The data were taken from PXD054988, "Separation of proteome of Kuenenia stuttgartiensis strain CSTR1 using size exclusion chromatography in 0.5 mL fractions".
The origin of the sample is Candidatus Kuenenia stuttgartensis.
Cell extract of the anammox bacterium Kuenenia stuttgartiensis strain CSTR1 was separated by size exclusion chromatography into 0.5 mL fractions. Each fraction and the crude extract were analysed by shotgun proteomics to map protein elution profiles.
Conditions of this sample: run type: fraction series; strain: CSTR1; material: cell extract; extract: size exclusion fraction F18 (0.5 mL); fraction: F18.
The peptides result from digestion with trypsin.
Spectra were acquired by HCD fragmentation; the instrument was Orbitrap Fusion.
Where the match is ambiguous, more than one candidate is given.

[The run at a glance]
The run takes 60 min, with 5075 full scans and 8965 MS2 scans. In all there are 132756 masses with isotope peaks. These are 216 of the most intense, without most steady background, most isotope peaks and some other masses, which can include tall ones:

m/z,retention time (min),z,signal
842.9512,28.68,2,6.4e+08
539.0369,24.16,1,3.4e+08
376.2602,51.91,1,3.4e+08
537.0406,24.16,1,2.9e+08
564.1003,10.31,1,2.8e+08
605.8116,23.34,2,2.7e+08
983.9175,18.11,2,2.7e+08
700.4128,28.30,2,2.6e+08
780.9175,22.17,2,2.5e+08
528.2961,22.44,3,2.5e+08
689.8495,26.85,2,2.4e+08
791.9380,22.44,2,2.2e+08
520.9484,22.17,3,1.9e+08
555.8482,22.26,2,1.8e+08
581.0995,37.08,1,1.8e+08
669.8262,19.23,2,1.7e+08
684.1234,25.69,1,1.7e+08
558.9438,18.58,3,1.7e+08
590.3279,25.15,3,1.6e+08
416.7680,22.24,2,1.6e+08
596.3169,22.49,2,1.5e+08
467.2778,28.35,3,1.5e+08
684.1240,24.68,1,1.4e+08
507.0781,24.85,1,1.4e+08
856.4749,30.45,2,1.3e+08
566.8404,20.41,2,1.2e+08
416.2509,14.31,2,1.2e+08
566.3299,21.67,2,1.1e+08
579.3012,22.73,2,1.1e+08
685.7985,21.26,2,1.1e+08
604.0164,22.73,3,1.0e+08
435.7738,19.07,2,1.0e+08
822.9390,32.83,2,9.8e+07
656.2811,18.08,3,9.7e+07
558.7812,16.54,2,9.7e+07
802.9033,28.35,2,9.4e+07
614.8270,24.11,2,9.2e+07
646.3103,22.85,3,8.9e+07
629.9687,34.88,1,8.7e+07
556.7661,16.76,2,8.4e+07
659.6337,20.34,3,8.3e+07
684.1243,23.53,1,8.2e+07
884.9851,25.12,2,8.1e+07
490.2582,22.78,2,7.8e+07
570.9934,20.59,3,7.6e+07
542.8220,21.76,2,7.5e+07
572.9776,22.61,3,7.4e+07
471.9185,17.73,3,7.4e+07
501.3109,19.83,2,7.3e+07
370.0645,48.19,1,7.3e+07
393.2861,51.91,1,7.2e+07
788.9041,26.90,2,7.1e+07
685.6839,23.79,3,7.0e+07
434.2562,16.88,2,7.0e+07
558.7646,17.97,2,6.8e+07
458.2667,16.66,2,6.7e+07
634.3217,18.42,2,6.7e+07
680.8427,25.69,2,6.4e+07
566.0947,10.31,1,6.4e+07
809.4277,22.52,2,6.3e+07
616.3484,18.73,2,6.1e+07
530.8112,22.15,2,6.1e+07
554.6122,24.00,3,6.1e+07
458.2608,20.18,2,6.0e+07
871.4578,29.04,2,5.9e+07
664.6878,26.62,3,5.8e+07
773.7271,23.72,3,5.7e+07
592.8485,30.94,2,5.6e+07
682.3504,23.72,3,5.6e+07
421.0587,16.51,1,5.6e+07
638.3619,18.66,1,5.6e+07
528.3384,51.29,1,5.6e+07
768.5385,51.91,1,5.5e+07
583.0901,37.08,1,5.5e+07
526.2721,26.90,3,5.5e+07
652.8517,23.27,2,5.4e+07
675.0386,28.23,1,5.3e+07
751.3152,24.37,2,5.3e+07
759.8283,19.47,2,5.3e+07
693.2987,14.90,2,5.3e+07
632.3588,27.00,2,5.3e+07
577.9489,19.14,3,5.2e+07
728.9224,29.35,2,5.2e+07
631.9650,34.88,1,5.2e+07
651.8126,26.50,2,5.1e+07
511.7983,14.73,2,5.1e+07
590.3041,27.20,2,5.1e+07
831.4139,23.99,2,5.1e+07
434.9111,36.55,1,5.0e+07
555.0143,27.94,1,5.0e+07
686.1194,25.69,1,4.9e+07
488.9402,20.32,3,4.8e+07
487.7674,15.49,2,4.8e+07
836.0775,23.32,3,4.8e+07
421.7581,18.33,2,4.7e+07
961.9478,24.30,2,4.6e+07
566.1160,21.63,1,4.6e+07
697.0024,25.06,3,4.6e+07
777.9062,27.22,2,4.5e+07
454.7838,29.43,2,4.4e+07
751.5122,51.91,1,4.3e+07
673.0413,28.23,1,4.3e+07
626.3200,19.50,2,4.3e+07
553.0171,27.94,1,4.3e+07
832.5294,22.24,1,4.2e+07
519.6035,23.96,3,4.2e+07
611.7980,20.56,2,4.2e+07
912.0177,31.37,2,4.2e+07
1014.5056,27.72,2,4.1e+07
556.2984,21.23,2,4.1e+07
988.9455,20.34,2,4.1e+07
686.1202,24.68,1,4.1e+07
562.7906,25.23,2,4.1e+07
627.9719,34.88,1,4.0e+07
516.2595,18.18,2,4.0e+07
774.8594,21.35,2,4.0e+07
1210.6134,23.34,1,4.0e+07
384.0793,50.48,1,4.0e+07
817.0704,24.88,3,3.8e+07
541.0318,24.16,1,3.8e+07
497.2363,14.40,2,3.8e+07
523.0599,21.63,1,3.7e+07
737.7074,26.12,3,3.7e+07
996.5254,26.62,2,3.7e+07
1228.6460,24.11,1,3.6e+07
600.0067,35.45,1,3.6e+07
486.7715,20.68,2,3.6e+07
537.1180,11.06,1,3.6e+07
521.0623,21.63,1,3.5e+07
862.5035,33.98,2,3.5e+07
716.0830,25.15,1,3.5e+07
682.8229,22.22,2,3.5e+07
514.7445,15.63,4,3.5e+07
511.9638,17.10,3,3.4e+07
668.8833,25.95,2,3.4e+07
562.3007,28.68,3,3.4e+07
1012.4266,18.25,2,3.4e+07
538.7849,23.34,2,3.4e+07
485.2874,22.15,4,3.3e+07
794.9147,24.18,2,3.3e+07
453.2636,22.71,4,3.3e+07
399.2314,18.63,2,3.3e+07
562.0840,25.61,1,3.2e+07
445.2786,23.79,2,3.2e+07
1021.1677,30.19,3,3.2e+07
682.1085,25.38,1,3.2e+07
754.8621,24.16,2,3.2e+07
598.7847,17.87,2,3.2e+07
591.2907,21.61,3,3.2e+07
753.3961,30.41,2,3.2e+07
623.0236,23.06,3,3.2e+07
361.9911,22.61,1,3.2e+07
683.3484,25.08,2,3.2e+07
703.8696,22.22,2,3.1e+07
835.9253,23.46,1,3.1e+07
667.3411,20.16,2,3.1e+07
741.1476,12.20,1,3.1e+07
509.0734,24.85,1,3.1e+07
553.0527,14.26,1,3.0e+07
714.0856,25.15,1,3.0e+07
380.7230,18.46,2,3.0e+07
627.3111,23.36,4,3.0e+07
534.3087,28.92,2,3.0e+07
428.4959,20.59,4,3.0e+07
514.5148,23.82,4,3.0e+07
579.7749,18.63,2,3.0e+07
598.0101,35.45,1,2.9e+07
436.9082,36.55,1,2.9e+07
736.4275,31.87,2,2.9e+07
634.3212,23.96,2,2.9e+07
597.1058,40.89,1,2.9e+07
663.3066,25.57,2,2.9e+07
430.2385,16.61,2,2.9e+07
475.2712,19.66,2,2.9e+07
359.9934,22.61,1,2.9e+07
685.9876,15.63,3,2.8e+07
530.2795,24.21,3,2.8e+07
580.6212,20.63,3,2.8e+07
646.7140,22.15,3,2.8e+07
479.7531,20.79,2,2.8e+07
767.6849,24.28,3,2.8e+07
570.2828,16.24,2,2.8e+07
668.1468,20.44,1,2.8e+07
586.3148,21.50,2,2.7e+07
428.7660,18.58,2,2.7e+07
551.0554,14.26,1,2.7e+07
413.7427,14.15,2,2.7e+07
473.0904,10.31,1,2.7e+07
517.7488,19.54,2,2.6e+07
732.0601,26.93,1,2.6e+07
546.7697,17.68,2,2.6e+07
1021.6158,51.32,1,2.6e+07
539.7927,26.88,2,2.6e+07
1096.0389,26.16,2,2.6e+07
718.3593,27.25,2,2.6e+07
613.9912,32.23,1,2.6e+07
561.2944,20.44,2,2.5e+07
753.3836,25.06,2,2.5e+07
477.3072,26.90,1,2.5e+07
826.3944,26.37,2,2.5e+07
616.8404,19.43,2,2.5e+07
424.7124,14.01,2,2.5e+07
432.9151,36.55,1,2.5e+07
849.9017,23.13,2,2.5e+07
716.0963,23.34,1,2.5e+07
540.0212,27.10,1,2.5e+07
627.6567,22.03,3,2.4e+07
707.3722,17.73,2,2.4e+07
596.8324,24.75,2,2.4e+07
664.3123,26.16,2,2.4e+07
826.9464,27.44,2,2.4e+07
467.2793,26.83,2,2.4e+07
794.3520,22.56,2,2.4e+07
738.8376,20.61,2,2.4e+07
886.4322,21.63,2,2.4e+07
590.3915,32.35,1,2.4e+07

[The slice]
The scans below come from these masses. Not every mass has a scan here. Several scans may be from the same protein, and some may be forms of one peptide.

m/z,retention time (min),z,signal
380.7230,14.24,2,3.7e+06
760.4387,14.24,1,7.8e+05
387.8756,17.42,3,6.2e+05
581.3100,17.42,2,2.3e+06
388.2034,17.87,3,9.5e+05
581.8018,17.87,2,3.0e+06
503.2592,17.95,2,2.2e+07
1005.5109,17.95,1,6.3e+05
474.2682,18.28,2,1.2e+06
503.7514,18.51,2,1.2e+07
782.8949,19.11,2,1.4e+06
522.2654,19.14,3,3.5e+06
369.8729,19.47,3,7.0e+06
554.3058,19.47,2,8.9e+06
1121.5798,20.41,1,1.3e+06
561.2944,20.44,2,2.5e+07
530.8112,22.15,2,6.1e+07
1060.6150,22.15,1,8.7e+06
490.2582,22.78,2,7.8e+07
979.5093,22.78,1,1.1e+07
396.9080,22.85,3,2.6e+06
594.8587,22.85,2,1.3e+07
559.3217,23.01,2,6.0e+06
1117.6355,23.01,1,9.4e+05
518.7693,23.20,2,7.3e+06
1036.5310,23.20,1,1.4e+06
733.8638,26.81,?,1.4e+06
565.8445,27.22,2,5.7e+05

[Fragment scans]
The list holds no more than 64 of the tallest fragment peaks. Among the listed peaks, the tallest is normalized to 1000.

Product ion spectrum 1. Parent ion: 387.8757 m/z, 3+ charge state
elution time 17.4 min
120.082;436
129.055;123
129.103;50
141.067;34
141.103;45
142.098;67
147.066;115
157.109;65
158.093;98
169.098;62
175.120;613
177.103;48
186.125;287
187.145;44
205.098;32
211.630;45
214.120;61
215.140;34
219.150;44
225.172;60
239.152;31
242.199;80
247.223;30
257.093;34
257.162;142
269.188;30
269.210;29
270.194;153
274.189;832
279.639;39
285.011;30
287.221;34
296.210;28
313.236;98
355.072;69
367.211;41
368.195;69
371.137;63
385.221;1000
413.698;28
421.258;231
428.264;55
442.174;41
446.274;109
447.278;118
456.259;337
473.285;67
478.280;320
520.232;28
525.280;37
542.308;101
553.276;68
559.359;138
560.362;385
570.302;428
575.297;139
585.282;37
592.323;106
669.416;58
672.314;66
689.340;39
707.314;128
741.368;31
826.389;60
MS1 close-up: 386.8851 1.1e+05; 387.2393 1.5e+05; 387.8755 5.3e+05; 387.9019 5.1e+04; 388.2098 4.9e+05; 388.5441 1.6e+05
Peptide: RLDANNGFVR
Posterior probability: 99%
Protein: N-acetylmuramic acid 6-phosphate etherase (murQ, Q1Q604, Kuenenia stuttgartiensis)
Assigned peaks:
immonium F 120.082
y1-H2O 157.109
y1-NH3 158.093
y1 175.120
GF-CO internal 177.103
GF internal 205.098
a2 242.199
y2-NH3 257.162
b2 270.194
y2 274.189
b3-H2O 367.211
b3-NH3 368.195
b3 385.221
y3 421.258
a4 428.264
b4 456.259
y4 478.280
a5 542.308
b5-NH3 553.276
b5 570.302
y5-NH3 575.297
y5 592.323
y6-NH3 689.340
b7 741.368

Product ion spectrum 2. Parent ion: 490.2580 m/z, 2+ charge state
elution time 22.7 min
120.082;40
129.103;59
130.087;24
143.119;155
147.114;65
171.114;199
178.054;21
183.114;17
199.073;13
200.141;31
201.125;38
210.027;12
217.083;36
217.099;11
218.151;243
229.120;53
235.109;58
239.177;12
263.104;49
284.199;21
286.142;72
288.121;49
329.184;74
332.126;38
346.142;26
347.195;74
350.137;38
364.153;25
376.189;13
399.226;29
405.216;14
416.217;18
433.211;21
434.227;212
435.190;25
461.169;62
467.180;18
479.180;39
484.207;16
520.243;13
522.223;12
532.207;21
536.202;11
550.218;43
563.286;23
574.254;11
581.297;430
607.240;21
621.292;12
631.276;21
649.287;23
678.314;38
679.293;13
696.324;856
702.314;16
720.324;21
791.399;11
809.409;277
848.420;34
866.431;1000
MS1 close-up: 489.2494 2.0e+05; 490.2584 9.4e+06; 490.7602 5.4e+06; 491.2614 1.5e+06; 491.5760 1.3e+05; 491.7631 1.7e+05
Peptide: LGIDFSEAK
Posterior probability: 99%
Protein: N-acetylmuramic acid 6-phosphate etherase (murQ, Q1Q604, Kuenenia stuttgartiensis)
Assigned peaks:
immonium F 120.082
y1-H2O 129.103
y1-NH3 130.087
a2 143.119
y1 147.114
b2 171.114
SE-H2O internal 199.073
y2-H2O 200.141
y2-NH3 201.125
SE internal 217.083
FS-H2O internal 217.099
y2 218.151
ID internal 229.120
FS internal 235.109
DF internal 263.104
b3 284.199
GID internal 286.142
SEA internal 288.121
y3-H2O 329.184
DFS-H2O internal 332.126
FSE-H2O internal 346.142
y3 347.195
DFS internal 350.137
FSE internal 364.153
IDF internal 376.189
b4 399.226
y4-H2O 416.217
GIDF internal 433.211
y4 434.227
FSEA internal 435.190
DFSE internal 479.180
y5-H2O 563.286
y5 581.297
y6-H2O 678.314
y6-NH3 679.293
y6 696.324
y7-H2O 791.399
y7 809.409
y8-H2O 848.420
y8 866.431

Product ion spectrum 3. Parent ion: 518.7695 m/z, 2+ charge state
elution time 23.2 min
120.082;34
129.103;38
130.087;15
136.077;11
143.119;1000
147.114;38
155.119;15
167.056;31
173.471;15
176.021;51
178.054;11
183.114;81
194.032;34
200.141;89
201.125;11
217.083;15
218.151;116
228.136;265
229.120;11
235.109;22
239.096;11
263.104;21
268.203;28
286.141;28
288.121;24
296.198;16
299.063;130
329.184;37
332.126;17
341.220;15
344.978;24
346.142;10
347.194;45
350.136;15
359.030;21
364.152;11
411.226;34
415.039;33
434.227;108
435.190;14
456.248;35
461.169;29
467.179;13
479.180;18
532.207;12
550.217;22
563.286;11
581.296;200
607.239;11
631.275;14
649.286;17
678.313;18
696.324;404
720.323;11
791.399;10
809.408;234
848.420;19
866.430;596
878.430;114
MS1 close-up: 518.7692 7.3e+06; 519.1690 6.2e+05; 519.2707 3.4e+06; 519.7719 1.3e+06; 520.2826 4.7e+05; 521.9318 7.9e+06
Compared with scan 2, the neutral mass is about 57.02 Da heavier. Recurring here: scan 2's y1, y2, y3, y4, y5, y6, y7 and y8. Shifted by that mass: scan 2's b2 to 228.136, b3 to 341.220, b4 to 456.248.
Peptide: (+57.02)-LGIDFSEAK
Posterior probability: 85%
Protein: N-acetylmuramic acid 6-phosphate etherase (murQ, Q1Q604, Kuenenia stuttgartiensis)
Assigned peaks:
immonium F 120.082
y1-H2O 129.103
y1-NH3 130.087
a1 143.119
y1 147.114
a2 200.141
y2-NH3 201.125
SE internal 217.083
y2 218.151
b2 228.136
ID internal 229.120
FS internal 235.109
DF internal 263.104
GID internal 286.141
SEA internal 288.121
y3-H2O 329.184
DFS-H2O internal 332.126
b3 341.220
FSE-H2O internal 346.142
y3 347.194
DFS internal 350.136
FSE internal 364.152
y4 434.227
FSEA internal 435.190
b4 456.248
DFSE internal 479.180
y5-H2O 563.286
y5 581.296
y6-H2O 678.313
y6 696.324
y7-H2O 791.399
y7 809.408
y8-H2O 848.420
y8 866.430

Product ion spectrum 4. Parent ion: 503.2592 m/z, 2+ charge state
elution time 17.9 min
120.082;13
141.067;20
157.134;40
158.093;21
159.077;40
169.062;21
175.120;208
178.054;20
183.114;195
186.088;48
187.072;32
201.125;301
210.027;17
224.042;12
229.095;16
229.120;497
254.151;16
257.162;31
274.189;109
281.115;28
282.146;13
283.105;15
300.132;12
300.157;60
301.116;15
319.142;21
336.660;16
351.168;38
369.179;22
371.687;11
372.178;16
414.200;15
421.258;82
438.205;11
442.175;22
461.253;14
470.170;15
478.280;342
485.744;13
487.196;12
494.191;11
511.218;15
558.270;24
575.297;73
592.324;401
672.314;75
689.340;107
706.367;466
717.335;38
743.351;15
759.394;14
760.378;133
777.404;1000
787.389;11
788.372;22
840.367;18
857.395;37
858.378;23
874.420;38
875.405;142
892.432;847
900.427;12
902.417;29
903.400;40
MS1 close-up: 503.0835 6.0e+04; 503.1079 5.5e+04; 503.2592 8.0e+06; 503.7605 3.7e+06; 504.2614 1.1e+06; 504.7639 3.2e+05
Against scan 1, this peptide measures about 156.10 Da lighter. The peaks in common include that scan's y1, y2, y3, y4 and y5. Shifted by that mass: that scan's b3 to 229.120 (b2 here), b4 to 300.157 (b3 here), b5 to 414.200 (b4 here).
Peptide: LDANNGFVR
Posterior probability: 99%
Protein: N-acetylmuramic acid 6-phosphate etherase (murQ, Q1Q604, Kuenenia stuttgartiensis)
Assigned peaks:
immonium F 120.082
y1-NH3 158.093
DA-CO internal 159.077
y1 175.120
AN internal 186.088
DA internal 187.072
a2 201.125
NN internal 229.095
b2 229.120
y2-NH3 257.162
y2 274.189
b3-H2O 282.146
ANN internal 300.132
b3 300.157
DAN internal 301.116
NGF internal 319.142
b4 414.200
y3 421.258
y8-NH3^2 438.205
y4-NH3 461.253
y4 478.280
b5-NH3 511.218
y5-NH3 575.297
y5 592.324
y6-NH3 689.340
y6 706.367
y7-NH3 760.378
y7 777.404
y8-H2O 874.420
y8-NH3 875.405
y8 892.432

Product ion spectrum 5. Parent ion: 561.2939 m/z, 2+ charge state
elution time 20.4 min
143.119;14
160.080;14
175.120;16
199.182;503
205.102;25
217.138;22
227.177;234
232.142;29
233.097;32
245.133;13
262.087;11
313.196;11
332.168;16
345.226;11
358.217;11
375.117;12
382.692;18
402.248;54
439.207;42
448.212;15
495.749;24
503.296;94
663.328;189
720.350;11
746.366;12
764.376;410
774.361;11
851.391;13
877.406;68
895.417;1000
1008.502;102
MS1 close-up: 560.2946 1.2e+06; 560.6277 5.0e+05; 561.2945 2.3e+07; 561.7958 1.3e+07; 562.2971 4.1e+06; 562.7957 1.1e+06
Peptide: IIMTC(+57.02)TGIGR
Posterior probability: 99%
Protein: N-acetylmuramic acid 6-phosphate etherase (murQ, Q1Q604, Kuenenia stuttgartiensis)
Assigned peaks:
y1 175.120
a2 199.182
MT-CO internal 205.102
IM-CO internal 217.138
b2 227.177
y2 232.142
MT internal 233.097
IM internal 245.133
TC(+57.02) internal 262.087
y6^2 332.168
y3 345.226
b3 358.217
y7^2 382.692
y4 402.248
y8-H2O^2 439.207
y8^2 448.212
y9-H2O^2 495.749
y5 503.296
y6 663.328
b6 720.350
y7-H2O 746.366
y7 764.376
y8-H2O 877.406
y8 895.417
y9 1008.502

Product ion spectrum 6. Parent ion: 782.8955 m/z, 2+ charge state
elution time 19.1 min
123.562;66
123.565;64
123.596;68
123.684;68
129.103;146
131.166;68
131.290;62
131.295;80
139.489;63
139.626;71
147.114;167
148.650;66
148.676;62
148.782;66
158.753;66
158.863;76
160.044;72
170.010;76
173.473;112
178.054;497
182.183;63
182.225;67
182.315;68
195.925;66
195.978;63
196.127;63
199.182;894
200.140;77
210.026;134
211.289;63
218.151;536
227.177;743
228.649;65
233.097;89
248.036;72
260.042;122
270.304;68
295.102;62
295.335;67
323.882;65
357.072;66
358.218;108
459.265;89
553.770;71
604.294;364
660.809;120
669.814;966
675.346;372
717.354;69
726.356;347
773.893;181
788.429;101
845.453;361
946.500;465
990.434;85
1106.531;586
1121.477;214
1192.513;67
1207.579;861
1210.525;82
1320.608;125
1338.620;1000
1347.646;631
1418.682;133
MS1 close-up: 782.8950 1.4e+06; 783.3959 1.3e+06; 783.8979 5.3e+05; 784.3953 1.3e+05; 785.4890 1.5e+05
Relative to scan 5, the neutral mass is about 443.20 Da heavier. The peaks in common include that scan's b2 and b3. Moved by the same mass: that scan's y2 to 675.346 (y6 here), y3 to 788.429 (y7 here), y4 to 845.453 (y8 here), y5 to 946.500 (y9 here), y6 to 1106.531 (y10 here).
Peptide: IIMTC(+57.02)TGIGREDAK
Posterior probability: 99%
Protein: N-acetylmuramic acid 6-phosphate etherase (murQ, Q1Q604, Kuenenia stuttgartiensis)
Assigned peaks:
y1-H2O 129.103
y1 147.114
a2 199.182
y2-H2O 200.140
y2 218.151
b2 227.177
MT internal 233.097
b3 358.218
b4 459.265
y10^2 553.770
y11^2 604.294
y12-H2O^2 660.809
y12^2 669.814
y6 675.346
y13-H2O^2 717.354
y13^2 726.356
precursor-H2O^2 773.893
y7 788.429
y8 845.453
y9 946.500
y10 1106.531
y11 1207.579
y12-H2O 1320.608
y12 1338.620
b12 1347.646
b13 1418.682

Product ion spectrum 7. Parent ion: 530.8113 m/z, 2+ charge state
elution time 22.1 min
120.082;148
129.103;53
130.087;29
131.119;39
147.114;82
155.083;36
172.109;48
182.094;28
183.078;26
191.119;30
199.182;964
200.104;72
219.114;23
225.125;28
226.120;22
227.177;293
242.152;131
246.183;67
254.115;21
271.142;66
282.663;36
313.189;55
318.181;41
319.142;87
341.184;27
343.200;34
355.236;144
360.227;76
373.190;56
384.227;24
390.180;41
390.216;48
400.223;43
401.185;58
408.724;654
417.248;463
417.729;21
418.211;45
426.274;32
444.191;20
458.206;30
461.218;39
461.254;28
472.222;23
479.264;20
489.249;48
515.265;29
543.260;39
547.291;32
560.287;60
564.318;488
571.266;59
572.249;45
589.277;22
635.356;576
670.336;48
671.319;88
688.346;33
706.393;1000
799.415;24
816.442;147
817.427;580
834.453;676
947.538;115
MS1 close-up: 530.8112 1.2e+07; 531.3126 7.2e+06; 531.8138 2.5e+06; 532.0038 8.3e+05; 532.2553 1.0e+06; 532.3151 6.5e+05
Peptide: LLQAAFGNVK
Posterior probability: 99%
Protein: N-acetylmuramic acid 6-phosphate etherase (murQ, Q1Q604, Kuenenia stuttgartiensis)
Assigned peaks:
immonium F 120.082
y1-H2O 129.103
y1-NH3 130.087
y1 147.114
QA-CO internal 172.109
AF-CO internal 191.119
a2 199.182
QA internal 200.104
AF internal 219.114
b2 227.177
LQ internal 242.152
y2 246.183
QAA internal 271.142
y5^2 282.663
LQA internal 313.189
y6^2 318.181
FGN internal 319.142
y3-NH3 343.200
b3 355.236
y3 360.227
LQAA internal 384.227
AFGN internal 390.180
y4-NH3 400.223
y4 417.248
y8^2 417.729
QAAF internal 418.211
b4 426.274
y5-NH3 547.291
y5 564.318
y6 635.356
y7 706.393
y8-NH3 817.427
y8 834.453
y9 947.538

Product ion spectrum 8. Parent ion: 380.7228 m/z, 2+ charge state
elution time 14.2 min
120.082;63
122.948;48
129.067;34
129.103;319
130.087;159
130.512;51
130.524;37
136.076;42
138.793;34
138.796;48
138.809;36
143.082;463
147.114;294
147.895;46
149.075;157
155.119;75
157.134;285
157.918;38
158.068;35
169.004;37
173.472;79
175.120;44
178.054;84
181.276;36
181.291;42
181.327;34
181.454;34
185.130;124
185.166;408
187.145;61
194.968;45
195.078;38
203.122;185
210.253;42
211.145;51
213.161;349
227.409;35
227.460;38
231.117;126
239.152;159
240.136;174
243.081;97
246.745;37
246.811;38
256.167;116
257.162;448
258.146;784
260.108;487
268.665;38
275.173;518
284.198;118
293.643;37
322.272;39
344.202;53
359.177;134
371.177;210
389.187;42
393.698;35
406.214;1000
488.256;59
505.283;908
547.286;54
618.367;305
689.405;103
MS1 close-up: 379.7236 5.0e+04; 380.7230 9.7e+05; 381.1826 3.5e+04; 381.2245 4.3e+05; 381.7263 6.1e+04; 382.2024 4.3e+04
Peptide: AAIVMQK
Posterior probability: 99%
Protein: N-acetylmuramic acid 6-phosphate etherase (murQ, Q1Q604, Kuenenia stuttgartiensis)
Assigned peaks:
y1-H2O 129.103
y1-NH3 130.087
b2 143.082
y1 147.114
AI-CO internal 157.134
AI internal 185.130
IV-CO internal 185.166
VM-CO internal 203.122
IV internal 213.161
VM internal 231.117
b3 256.167
y2-H2O 257.162
y2-NH3 258.146
MQ internal 260.108
y2 275.173
AIV internal 284.198
IVM internal 344.202
VMQ internal 359.177
y3-NH3 389.187
y3 406.214
y4-NH3 488.256
y4 505.283
y5 618.367
y6 689.405

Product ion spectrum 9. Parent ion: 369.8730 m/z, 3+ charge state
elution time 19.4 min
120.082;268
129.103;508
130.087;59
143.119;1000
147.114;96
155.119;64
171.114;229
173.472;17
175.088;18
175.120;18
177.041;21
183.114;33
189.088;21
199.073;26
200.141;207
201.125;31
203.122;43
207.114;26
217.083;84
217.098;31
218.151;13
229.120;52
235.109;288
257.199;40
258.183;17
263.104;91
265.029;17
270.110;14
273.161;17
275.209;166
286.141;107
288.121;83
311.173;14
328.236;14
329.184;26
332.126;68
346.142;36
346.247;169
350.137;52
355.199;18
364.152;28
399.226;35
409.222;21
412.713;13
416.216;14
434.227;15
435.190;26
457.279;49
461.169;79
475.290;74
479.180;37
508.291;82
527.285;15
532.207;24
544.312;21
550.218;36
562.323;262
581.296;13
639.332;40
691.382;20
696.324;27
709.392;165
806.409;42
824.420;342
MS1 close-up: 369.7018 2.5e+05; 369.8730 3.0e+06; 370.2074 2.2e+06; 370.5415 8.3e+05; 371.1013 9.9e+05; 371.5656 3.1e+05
Against scan 2, this peptide measures about 128.10 Da heavier. Recurring here: scan 2's b2, b4 and y1. Moved by the same mass: that scan's y2 to 346.247 (y3 here), y3 to 475.290 (y4 here), y4 to 562.323 (y5 here), y5 to 709.392 (y6 here), y6 to 824.420 (y7 here).
Peptide: LGIDFSEAKK
Posterior probability: 99%
Protein: N-acetylmuramic acid 6-phosphate etherase (murQ, Q1Q604, Kuenenia stuttgartiensis)
Assigned peaks:
immonium F 120.082
y1-H2O 129.103
y1-NH3 130.087
a2 143.119
y1 147.114
b2 171.114
SE-CO internal 189.088
SE-H2O internal 199.073
AK internal 200.141
ID-CO internal 201.125
FS-CO internal 207.114
SE internal 217.083
FS-H2O internal 217.098
ID internal 229.120
FS internal 235.109
y2-H2O 257.199
y2-NH3 258.183
DF internal 263.104
SEA-H2O internal 270.110
y2 275.209
GID internal 286.141
SEA internal 288.121
EAK-H2O internal 311.173
y3-H2O 328.236
EAK internal 329.184
DFS-H2O internal 332.126
FSE-H2O internal 346.142
y3 346.247
DFS internal 350.137
y6^2 355.199
FSE internal 364.152
b4 399.226
y7^2 412.713
SEAK internal 416.216
FSEA internal 435.190
y4-H2O 457.279
y4 475.290
DFSE internal 479.180
y5-H2O 544.312
y5 562.323
y6-H2O 691.382
y6 709.392
y7-H2O 806.409
y7 824.420

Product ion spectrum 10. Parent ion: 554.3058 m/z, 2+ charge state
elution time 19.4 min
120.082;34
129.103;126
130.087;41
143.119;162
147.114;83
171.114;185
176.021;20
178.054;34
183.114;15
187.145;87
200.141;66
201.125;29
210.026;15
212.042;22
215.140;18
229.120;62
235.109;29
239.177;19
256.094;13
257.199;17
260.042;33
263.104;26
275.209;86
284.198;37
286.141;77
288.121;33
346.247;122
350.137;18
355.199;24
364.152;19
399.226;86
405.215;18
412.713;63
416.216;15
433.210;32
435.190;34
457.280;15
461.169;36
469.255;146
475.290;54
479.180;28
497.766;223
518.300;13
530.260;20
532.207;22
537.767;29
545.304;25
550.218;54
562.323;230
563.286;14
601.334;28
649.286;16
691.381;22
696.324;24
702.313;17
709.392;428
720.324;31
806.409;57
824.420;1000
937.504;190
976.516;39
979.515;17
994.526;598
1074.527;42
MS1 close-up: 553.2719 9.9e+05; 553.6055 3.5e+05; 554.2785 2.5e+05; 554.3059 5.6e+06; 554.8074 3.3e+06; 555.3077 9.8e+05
The same neutral mass as scan 9, in a different charge state and at about the same time. The peaks in common include scan 9's y2, y3, y4, y5, y6, y6^2, y7 and y7^2.
Peptide: LGIDFSEAKK
Posterior probability: 99%
Protein: N-acetylmuramic acid 6-phosphate etherase (murQ, Q1Q604, Kuenenia stuttgartiensis)
Assigned peaks:
immonium F 120.082
y1-H2O 129.103
y1-NH3 130.087
a2 143.119
y1 147.114
b2 171.114
AK internal 200.141
ID-CO internal 201.125
ID internal 229.120
FS internal 235.109
y2-H2O 257.199
DF internal 263.104
y2 275.209
b3 284.198
GID internal 286.141
SEA internal 288.121
y3 346.247
DFS internal 350.137
y6^2 355.199
FSE internal 364.152
b4 399.226
y7^2 412.713
SEAK internal 416.216
GIDF internal 433.210
FSEA internal 435.190
y4-H2O 457.280
y8^2 469.255
y4 475.290
DFSE internal 479.180
y9^2 497.766
precursor-H2O^2 545.304
y5 562.323
y6-H2O 691.381
y6 709.392
y7-H2O 806.409
y7 824.420
y8 937.504
y9-H2O 976.516
y9 994.526

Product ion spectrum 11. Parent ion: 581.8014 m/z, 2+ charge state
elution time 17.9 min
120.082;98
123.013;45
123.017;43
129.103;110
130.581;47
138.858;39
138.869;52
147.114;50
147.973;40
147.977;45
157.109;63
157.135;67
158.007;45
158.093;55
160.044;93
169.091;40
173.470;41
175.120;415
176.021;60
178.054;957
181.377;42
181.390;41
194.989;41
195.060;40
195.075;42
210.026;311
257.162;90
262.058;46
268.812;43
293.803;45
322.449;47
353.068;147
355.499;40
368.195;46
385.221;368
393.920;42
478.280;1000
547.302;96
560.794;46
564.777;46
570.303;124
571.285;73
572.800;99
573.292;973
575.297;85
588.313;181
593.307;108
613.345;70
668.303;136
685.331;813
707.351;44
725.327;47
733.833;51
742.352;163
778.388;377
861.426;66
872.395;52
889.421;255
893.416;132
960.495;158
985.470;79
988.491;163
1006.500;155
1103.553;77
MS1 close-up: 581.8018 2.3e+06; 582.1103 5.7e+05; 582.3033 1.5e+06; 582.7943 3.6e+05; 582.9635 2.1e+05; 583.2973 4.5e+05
Relative to scan 1, the neutral mass is about 0.98 Da heavier. Shared peaks include scan 1's b3, b5, y1 and y4. Shifted by that mass: that scan's b7 to 742.352, y5 to 593.307.
Peptide: RLDANN(+0.98)GFVR
Posterior probability: 99%
Protein: N-acetylmuramic acid 6-phosphate etherase (murQ, Q1Q604, Kuenenia stuttgartiensis)
Assigned peaks:
immonium F 120.082
y1-H2O 157.109
y1-NH3 158.093
y1 175.120
y2-NH3 257.162
b3-NH3 368.195
b3 385.221
y4 478.280
b5 570.303
precursor-H2O^2 572.800
precursor-NH3^2 573.292
y5 593.307
b6-NH3 668.303
b6 685.331
y6 707.351
b7-NH3 725.327
b7 742.352
y7 778.388
a8 861.426
b8-NH3 872.395
b8 889.421
y8 893.416
a9 960.495
b9 988.491
y9 1006.500

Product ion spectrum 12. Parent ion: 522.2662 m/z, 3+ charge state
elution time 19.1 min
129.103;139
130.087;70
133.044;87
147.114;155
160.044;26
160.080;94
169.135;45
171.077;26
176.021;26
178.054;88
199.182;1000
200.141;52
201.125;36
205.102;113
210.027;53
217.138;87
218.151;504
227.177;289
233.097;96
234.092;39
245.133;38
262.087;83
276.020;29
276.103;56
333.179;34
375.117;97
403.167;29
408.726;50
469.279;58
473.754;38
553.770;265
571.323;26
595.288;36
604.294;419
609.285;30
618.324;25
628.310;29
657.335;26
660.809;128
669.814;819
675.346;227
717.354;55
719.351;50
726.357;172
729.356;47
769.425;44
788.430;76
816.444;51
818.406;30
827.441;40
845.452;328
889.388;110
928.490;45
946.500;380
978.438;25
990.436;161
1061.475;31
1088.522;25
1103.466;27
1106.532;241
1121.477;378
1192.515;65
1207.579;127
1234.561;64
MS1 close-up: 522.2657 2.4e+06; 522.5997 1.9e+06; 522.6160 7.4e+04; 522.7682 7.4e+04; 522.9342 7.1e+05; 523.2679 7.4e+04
The same neutral mass as scan 6, at another charge and at about the same time. Shared peaks include that scan's y8, y9, y10, y10^2, y11, y11^2, y12^2 and y13^2.
Peptide: IIMTC(+57.02)TGIGREDAK
Posterior probability: 99%
Protein: N-acetylmuramic acid 6-phosphate etherase (murQ, Q1Q604, Kuenenia stuttgartiensis)
Assigned peaks:
y1-H2O 129.103
y1-NH3 130.087
immonium C(cam) 133.044
y1 147.114
a2 199.182
y2-H2O 200.141
y2-NH3 201.125
MT-CO internal 205.102
IM-CO internal 217.138
y2 218.151
b2 227.177
MT internal 233.097
TC(+57.02)-CO internal 234.092
IM internal 245.133
TC(+57.02) internal 262.087
y3 333.179
y9^2 473.754
y10^2 553.770
y11-H2O^2 595.288
y11^2 604.294
y5 618.324
y6-H2O 657.335
y12-H2O^2 660.809
y12^2 669.814
y6 675.346
y13-H2O^2 717.354
y13^2 726.357
y7 788.430
y8-H2O 827.441
y8 845.452
y9-H2O 928.490
y9 946.500
y10-H2O 1088.522
y10 1106.532
y11 1207.579

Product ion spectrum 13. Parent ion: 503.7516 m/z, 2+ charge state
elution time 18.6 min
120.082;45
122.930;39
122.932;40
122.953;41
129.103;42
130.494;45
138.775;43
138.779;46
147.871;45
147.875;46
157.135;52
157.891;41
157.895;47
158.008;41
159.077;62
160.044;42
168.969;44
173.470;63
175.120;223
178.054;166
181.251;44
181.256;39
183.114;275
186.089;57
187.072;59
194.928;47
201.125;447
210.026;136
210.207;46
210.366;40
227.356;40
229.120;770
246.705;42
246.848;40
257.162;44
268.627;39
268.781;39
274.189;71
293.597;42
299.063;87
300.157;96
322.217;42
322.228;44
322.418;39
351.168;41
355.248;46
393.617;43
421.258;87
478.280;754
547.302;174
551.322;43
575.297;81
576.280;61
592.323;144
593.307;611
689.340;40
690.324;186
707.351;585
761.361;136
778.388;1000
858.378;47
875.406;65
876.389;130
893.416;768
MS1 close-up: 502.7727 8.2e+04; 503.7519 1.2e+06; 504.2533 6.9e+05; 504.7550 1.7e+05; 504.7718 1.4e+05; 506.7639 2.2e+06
Relative to scan 4, the neutral mass is about 0.98 Da heavier. Shared peaks include that scan's b2, b3, y1, y2, y3 and y4. Shifted by that mass: that scan's y5 to 593.307, y6 to 707.351, y7 to 778.388, y8 to 893.416.
Peptide: LDANN(+0.98)GFVR
Posterior probability: 95%
Protein: N-acetylmuramic acid 6-phosphate etherase (murQ, Q1Q604, Kuenenia stuttgartiensis)
Assigned peaks:
immonium F 120.082
DA-CO internal 159.077
y1 175.120
AN internal 186.089
DA internal 187.072
a2 201.125
b2 229.120
y2-NH3 257.162
y2 274.189
b3 300.157
y3 421.258
y4 478.280
y5-NH3 576.280
y5 593.307
y6-NH3 690.324
y6 707.351
y7-NH3 761.361
y7 778.388
y8-H2O 875.406
y8-NH3 876.389
y8 893.416

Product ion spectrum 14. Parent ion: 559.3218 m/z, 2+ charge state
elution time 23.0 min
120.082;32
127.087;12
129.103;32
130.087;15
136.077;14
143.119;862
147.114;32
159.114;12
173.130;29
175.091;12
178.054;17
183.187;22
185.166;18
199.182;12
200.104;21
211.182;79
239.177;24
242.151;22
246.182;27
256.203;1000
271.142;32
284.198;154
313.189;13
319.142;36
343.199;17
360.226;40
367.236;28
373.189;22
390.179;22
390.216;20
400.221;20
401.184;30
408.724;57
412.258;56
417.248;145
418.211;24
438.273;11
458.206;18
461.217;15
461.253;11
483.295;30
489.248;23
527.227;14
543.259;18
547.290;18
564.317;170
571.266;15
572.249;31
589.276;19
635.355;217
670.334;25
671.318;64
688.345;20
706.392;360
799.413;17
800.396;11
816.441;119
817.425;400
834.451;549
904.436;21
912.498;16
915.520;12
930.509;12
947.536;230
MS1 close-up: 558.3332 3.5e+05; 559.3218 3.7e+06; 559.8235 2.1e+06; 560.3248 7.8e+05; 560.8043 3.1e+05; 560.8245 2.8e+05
Relative to scan 7, this peptide measures about 57.02 Da heavier. Recurring here: scan 7's y2, y3, y4, y5, y6, y7, y8 and y9. Moved by the same mass: that scan's b2 to 284.198, b3 to 412.258, b4 to 483.295.
Peptide: (+57.02)-LLQAAFGNVK
Posterior probability: 85%
Protein: N-acetylmuramic acid 6-phosphate etherase (murQ, Q1Q604, Kuenenia stuttgartiensis)
Assigned peaks:
immonium F 120.082
y1-H2O 129.103
y1-NH3 130.087
a1 143.119
y1 147.114
QA internal 200.104
LQ internal 242.151
y2 246.182
a2 256.203
QAA internal 271.142
b2 284.198
LQA internal 313.189
FGN internal 319.142
y3-NH3 343.199
y3 360.226
AFGN internal 390.179
y4-NH3 400.221
b3 412.258
y4 417.248
QAAF internal 418.211
b4 483.295
y5-NH3 547.290
y5 564.317
y6 635.355
y7 706.392
y8-NH3 817.425
y8 834.451
y9-NH3 930.509
y9 947.536

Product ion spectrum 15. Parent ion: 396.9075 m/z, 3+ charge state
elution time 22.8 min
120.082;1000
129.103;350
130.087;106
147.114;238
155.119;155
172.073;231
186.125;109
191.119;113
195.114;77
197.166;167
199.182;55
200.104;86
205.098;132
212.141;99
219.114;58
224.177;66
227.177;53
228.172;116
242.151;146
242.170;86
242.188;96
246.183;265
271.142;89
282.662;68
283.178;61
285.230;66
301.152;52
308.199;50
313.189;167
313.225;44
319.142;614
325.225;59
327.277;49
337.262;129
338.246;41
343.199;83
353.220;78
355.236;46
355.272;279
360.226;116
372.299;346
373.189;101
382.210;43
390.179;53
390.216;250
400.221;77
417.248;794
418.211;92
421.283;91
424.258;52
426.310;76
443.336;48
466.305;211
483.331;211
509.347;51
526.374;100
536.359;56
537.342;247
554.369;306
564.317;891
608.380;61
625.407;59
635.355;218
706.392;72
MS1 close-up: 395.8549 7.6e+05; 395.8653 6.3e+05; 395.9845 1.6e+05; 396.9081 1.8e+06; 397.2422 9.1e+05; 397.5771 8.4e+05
Compared with scan 14, this peptide measures about 71.07 Da heavier. The peaks in common include that scan's y1, y2, y3, y4, y5, y6 and y7. Moved by the same mass: scan 14's b2 to 355.272 (b3 here), b3 to 483.331 (b4 here), b4 to 554.369 (b5 here).
Peptide: KLLQAAFGNVK
Posterior probability: 99%
Protein: N-acetylmuramic acid 6-phosphate etherase (murQ, Q1Q604, Kuenenia stuttgartiensis)
Assigned peaks:
immonium F 120.082
y1-H2O 129.103
y1-NH3 130.087
y1 147.114
GN internal 172.073
AF-CO internal 191.119
LL-CO internal 199.182
QA internal 200.104
FG internal 205.098
AF internal 219.114
b2-H2O 224.177
LL internal 227.177
y2-H2O 228.172
LQ internal 242.151
b4^2 242.170
b2 242.188
y2 246.183
QAA internal 271.142
y5^2 282.662
LQA internal 313.189
FGN internal 319.142
a3 327.277
b3-H2O 337.262
b3-NH3 338.246
y3-NH3 343.199
LLQ internal 355.236
b3 355.272
y3 360.226
AFGN internal 390.179
y4-NH3 400.221
y4 417.248
QAAF internal 418.211
b4-NH3 466.305
b4 483.331
a5 526.374
b5-H2O 536.359
b5-NH3 537.342
b5 554.369
y5 564.317
b6-NH3 608.380
b6 625.407
y6 635.355
y7 706.392

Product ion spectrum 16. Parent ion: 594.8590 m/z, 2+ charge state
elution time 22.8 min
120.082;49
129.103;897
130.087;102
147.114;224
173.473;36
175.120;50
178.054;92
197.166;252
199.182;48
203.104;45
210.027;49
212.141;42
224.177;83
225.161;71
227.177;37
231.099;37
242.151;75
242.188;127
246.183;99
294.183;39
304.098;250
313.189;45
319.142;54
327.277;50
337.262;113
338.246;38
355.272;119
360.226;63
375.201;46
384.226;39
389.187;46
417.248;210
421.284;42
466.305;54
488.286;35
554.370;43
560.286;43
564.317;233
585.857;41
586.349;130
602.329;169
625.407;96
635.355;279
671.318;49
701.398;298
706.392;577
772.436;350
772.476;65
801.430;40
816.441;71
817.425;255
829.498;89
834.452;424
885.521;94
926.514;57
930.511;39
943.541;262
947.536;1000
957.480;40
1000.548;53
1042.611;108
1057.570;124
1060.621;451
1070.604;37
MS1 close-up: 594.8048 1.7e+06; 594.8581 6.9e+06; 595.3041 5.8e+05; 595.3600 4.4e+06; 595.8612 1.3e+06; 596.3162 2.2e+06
Same neutral mass as scan 15, in a different charge state and at about the same time. Shared peaks include scan 15's b6, y1, y2, y3, y4, y5, y6 and y7.
Peptide: KLLQAAFGNVK
Posterior probability: 99%
Protein: N-acetylmuramic acid 6-phosphate etherase (murQ, Q1Q604, Kuenenia stuttgartiensis)
Assigned peaks:
immonium F 120.082
y1-H2O 129.103
y1-NH3 130.087
y1 147.114
LL-CO internal 199.182
b2-H2O 224.177
b2-NH3 225.161
LL internal 227.177
LQ internal 242.151
b2 242.188
y2 246.183
LQA internal 313.189
FGN internal 319.142
a3 327.277
b3-H2O 337.262
b3-NH3 338.246
b3 355.272
y3 360.226
LQAA internal 384.226
y4 417.248
b4-NH3 466.305
b5 554.370
y5 564.317
precursor-H2O^2 585.857
precursor-NH3^2 586.349
b6 625.407
y6 635.355
y7 706.392
b7 772.476
y8-NH3 817.425
b8 829.498
y8 834.452
b9-NH3 926.514
y9-NH3 930.511
b9 943.541
y9 947.536
b10 1042.611
y10 1060.621

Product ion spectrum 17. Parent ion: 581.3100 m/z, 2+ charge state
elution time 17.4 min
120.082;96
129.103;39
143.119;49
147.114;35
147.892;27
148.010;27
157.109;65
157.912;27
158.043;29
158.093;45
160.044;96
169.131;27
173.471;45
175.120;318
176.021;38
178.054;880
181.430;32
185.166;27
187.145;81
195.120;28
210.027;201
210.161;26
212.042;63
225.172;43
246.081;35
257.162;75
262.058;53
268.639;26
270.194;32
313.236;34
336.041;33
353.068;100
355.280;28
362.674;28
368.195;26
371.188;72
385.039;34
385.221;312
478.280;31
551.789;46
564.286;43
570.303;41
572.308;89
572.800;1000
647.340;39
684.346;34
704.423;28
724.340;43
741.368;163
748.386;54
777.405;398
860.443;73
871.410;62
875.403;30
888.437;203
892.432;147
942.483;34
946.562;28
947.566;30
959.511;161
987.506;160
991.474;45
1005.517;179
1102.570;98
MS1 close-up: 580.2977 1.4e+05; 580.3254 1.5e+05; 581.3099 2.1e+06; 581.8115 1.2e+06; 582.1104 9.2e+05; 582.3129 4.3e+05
Same neutral mass as scan 1, at another charge and at about the same time. Shared peaks include scan 1's b2, b3, b5, b7, y1 and y4.
Peptide: RLDANNGFVR
Posterior probability: 99%
Protein: N-acetylmuramic acid 6-phosphate etherase (murQ, Q1Q604, Kuenenia stuttgartiensis)
Assigned peaks:
immonium F 120.082
y1-H2O 157.109
y1-NH3 158.093
y1 175.120
y2-NH3 257.162
b2 270.194
b7-NH3^2 362.674
b3-NH3 368.195
b7^2 371.188
b3 385.221
y4 478.280
b5 570.303
precursor-H2O^2 572.308
precursor-NH3^2 572.800
b6 684.346
b7-NH3 724.340
b7 741.368
y7 777.405
a8 860.443
b8-NH3 871.410
y8-NH3 875.403
b8 888.437
y8 892.432
a9 959.511
b9 987.506
y9 1005.517

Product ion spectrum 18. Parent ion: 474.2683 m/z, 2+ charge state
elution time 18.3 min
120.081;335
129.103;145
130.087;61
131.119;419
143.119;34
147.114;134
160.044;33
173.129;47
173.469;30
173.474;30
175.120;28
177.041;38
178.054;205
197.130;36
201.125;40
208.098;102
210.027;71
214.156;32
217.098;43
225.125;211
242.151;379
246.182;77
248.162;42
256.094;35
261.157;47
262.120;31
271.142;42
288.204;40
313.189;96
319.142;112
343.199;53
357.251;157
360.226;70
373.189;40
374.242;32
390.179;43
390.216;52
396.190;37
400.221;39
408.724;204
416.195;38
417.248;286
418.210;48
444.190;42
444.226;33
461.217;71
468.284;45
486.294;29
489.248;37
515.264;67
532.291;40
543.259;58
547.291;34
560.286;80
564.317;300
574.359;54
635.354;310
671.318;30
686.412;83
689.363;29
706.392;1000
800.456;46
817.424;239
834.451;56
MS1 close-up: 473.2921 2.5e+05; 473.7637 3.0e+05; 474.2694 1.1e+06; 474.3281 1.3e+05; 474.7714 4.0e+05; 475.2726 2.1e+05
Relative to scan 7, this peptide measures about 113.09 Da lighter. The peaks in common include that scan's y1, y2, y3, y4, y5, y6, y7 and y8. Shifted by that mass: that scan's b3 to 242.151 (b2 here), b4 to 313.189 (b3 here).
Peptide: LQAAFGNVK
Posterior probability: 99%
Protein: N-acetylmuramic acid 6-phosphate etherase (murQ, Q1Q604, Kuenenia stuttgartiensis)
Assigned peaks:
immonium F 120.081
y1-H2O 129.103
y1-NH3 130.087
y1 147.114
a2 214.156
b2-NH3 225.125
b2 242.151
y2 246.182
QAA internal 271.142
b3 313.189
FGN internal 319.142
y3-NH3 343.199
y3 360.226
AFGN internal 390.179
y4-NH3 400.221
y4 417.248
QAAF internal 418.210
y5-NH3 547.291
y5 564.317
y6 635.354
y7-NH3 689.363
y7 706.392
y8-NH3 817.424
y8 834.451

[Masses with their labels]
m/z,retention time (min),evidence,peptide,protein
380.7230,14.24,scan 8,AAIVMQK,murQ
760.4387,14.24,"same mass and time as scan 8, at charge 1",AAIVMQK,murQ
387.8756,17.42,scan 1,RLDANNGFVR,murQ
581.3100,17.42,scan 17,RLDANNGFVR,murQ
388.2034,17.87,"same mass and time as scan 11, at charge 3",RLDANN(+0.98)GFVR,murQ
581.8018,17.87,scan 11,RLDANN(+0.98)GFVR,murQ
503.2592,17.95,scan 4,LDANNGFVR,murQ
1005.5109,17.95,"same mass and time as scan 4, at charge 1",LDANNGFVR,murQ
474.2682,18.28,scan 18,LQAAFGNVK,murQ
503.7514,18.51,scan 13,LDANN(+0.98)GFVR,murQ
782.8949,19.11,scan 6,IIMTC(+57.02)TGIGREDAK,murQ
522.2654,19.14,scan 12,IIMTC(+57.02)TGIGREDAK,murQ
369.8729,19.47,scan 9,LGIDFSEAKK,murQ
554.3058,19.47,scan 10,LGIDFSEAKK,murQ
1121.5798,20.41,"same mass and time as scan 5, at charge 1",IIMTC(+57.02)TGIGR,murQ
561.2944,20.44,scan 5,IIMTC(+57.02)TGIGR,murQ
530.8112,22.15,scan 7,LLQAAFGNVK,murQ
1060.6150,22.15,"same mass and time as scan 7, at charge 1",LLQAAFGNVK,murQ
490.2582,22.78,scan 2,LGIDFSEAK,murQ
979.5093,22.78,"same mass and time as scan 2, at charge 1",LGIDFSEAK,murQ
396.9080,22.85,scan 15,KLLQAAFGNVK,murQ
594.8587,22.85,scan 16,KLLQAAFGNVK,murQ
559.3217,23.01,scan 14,(+57.02)-LLQAAFGNVK,murQ
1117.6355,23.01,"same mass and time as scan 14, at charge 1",(+57.02)-LLQAAFGNVK,murQ
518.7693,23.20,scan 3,(+57.02)-LGIDFSEAK,murQ
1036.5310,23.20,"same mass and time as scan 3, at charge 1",(+57.02)-LGIDFSEAK,murQ
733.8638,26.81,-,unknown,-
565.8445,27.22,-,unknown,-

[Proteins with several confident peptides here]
- Scans 1, 2, 3, 4, 5, 6, 7, 8, 9, 10, 11, 12, 13, 14, 15, 16, 17 and 18: 10 peptides of N-acetylmuramic acid 6-phosphate etherase (murQ, Q1Q604, Kuenenia stuttgartiensis). These scans cover residues 257-308 of its 313 residues.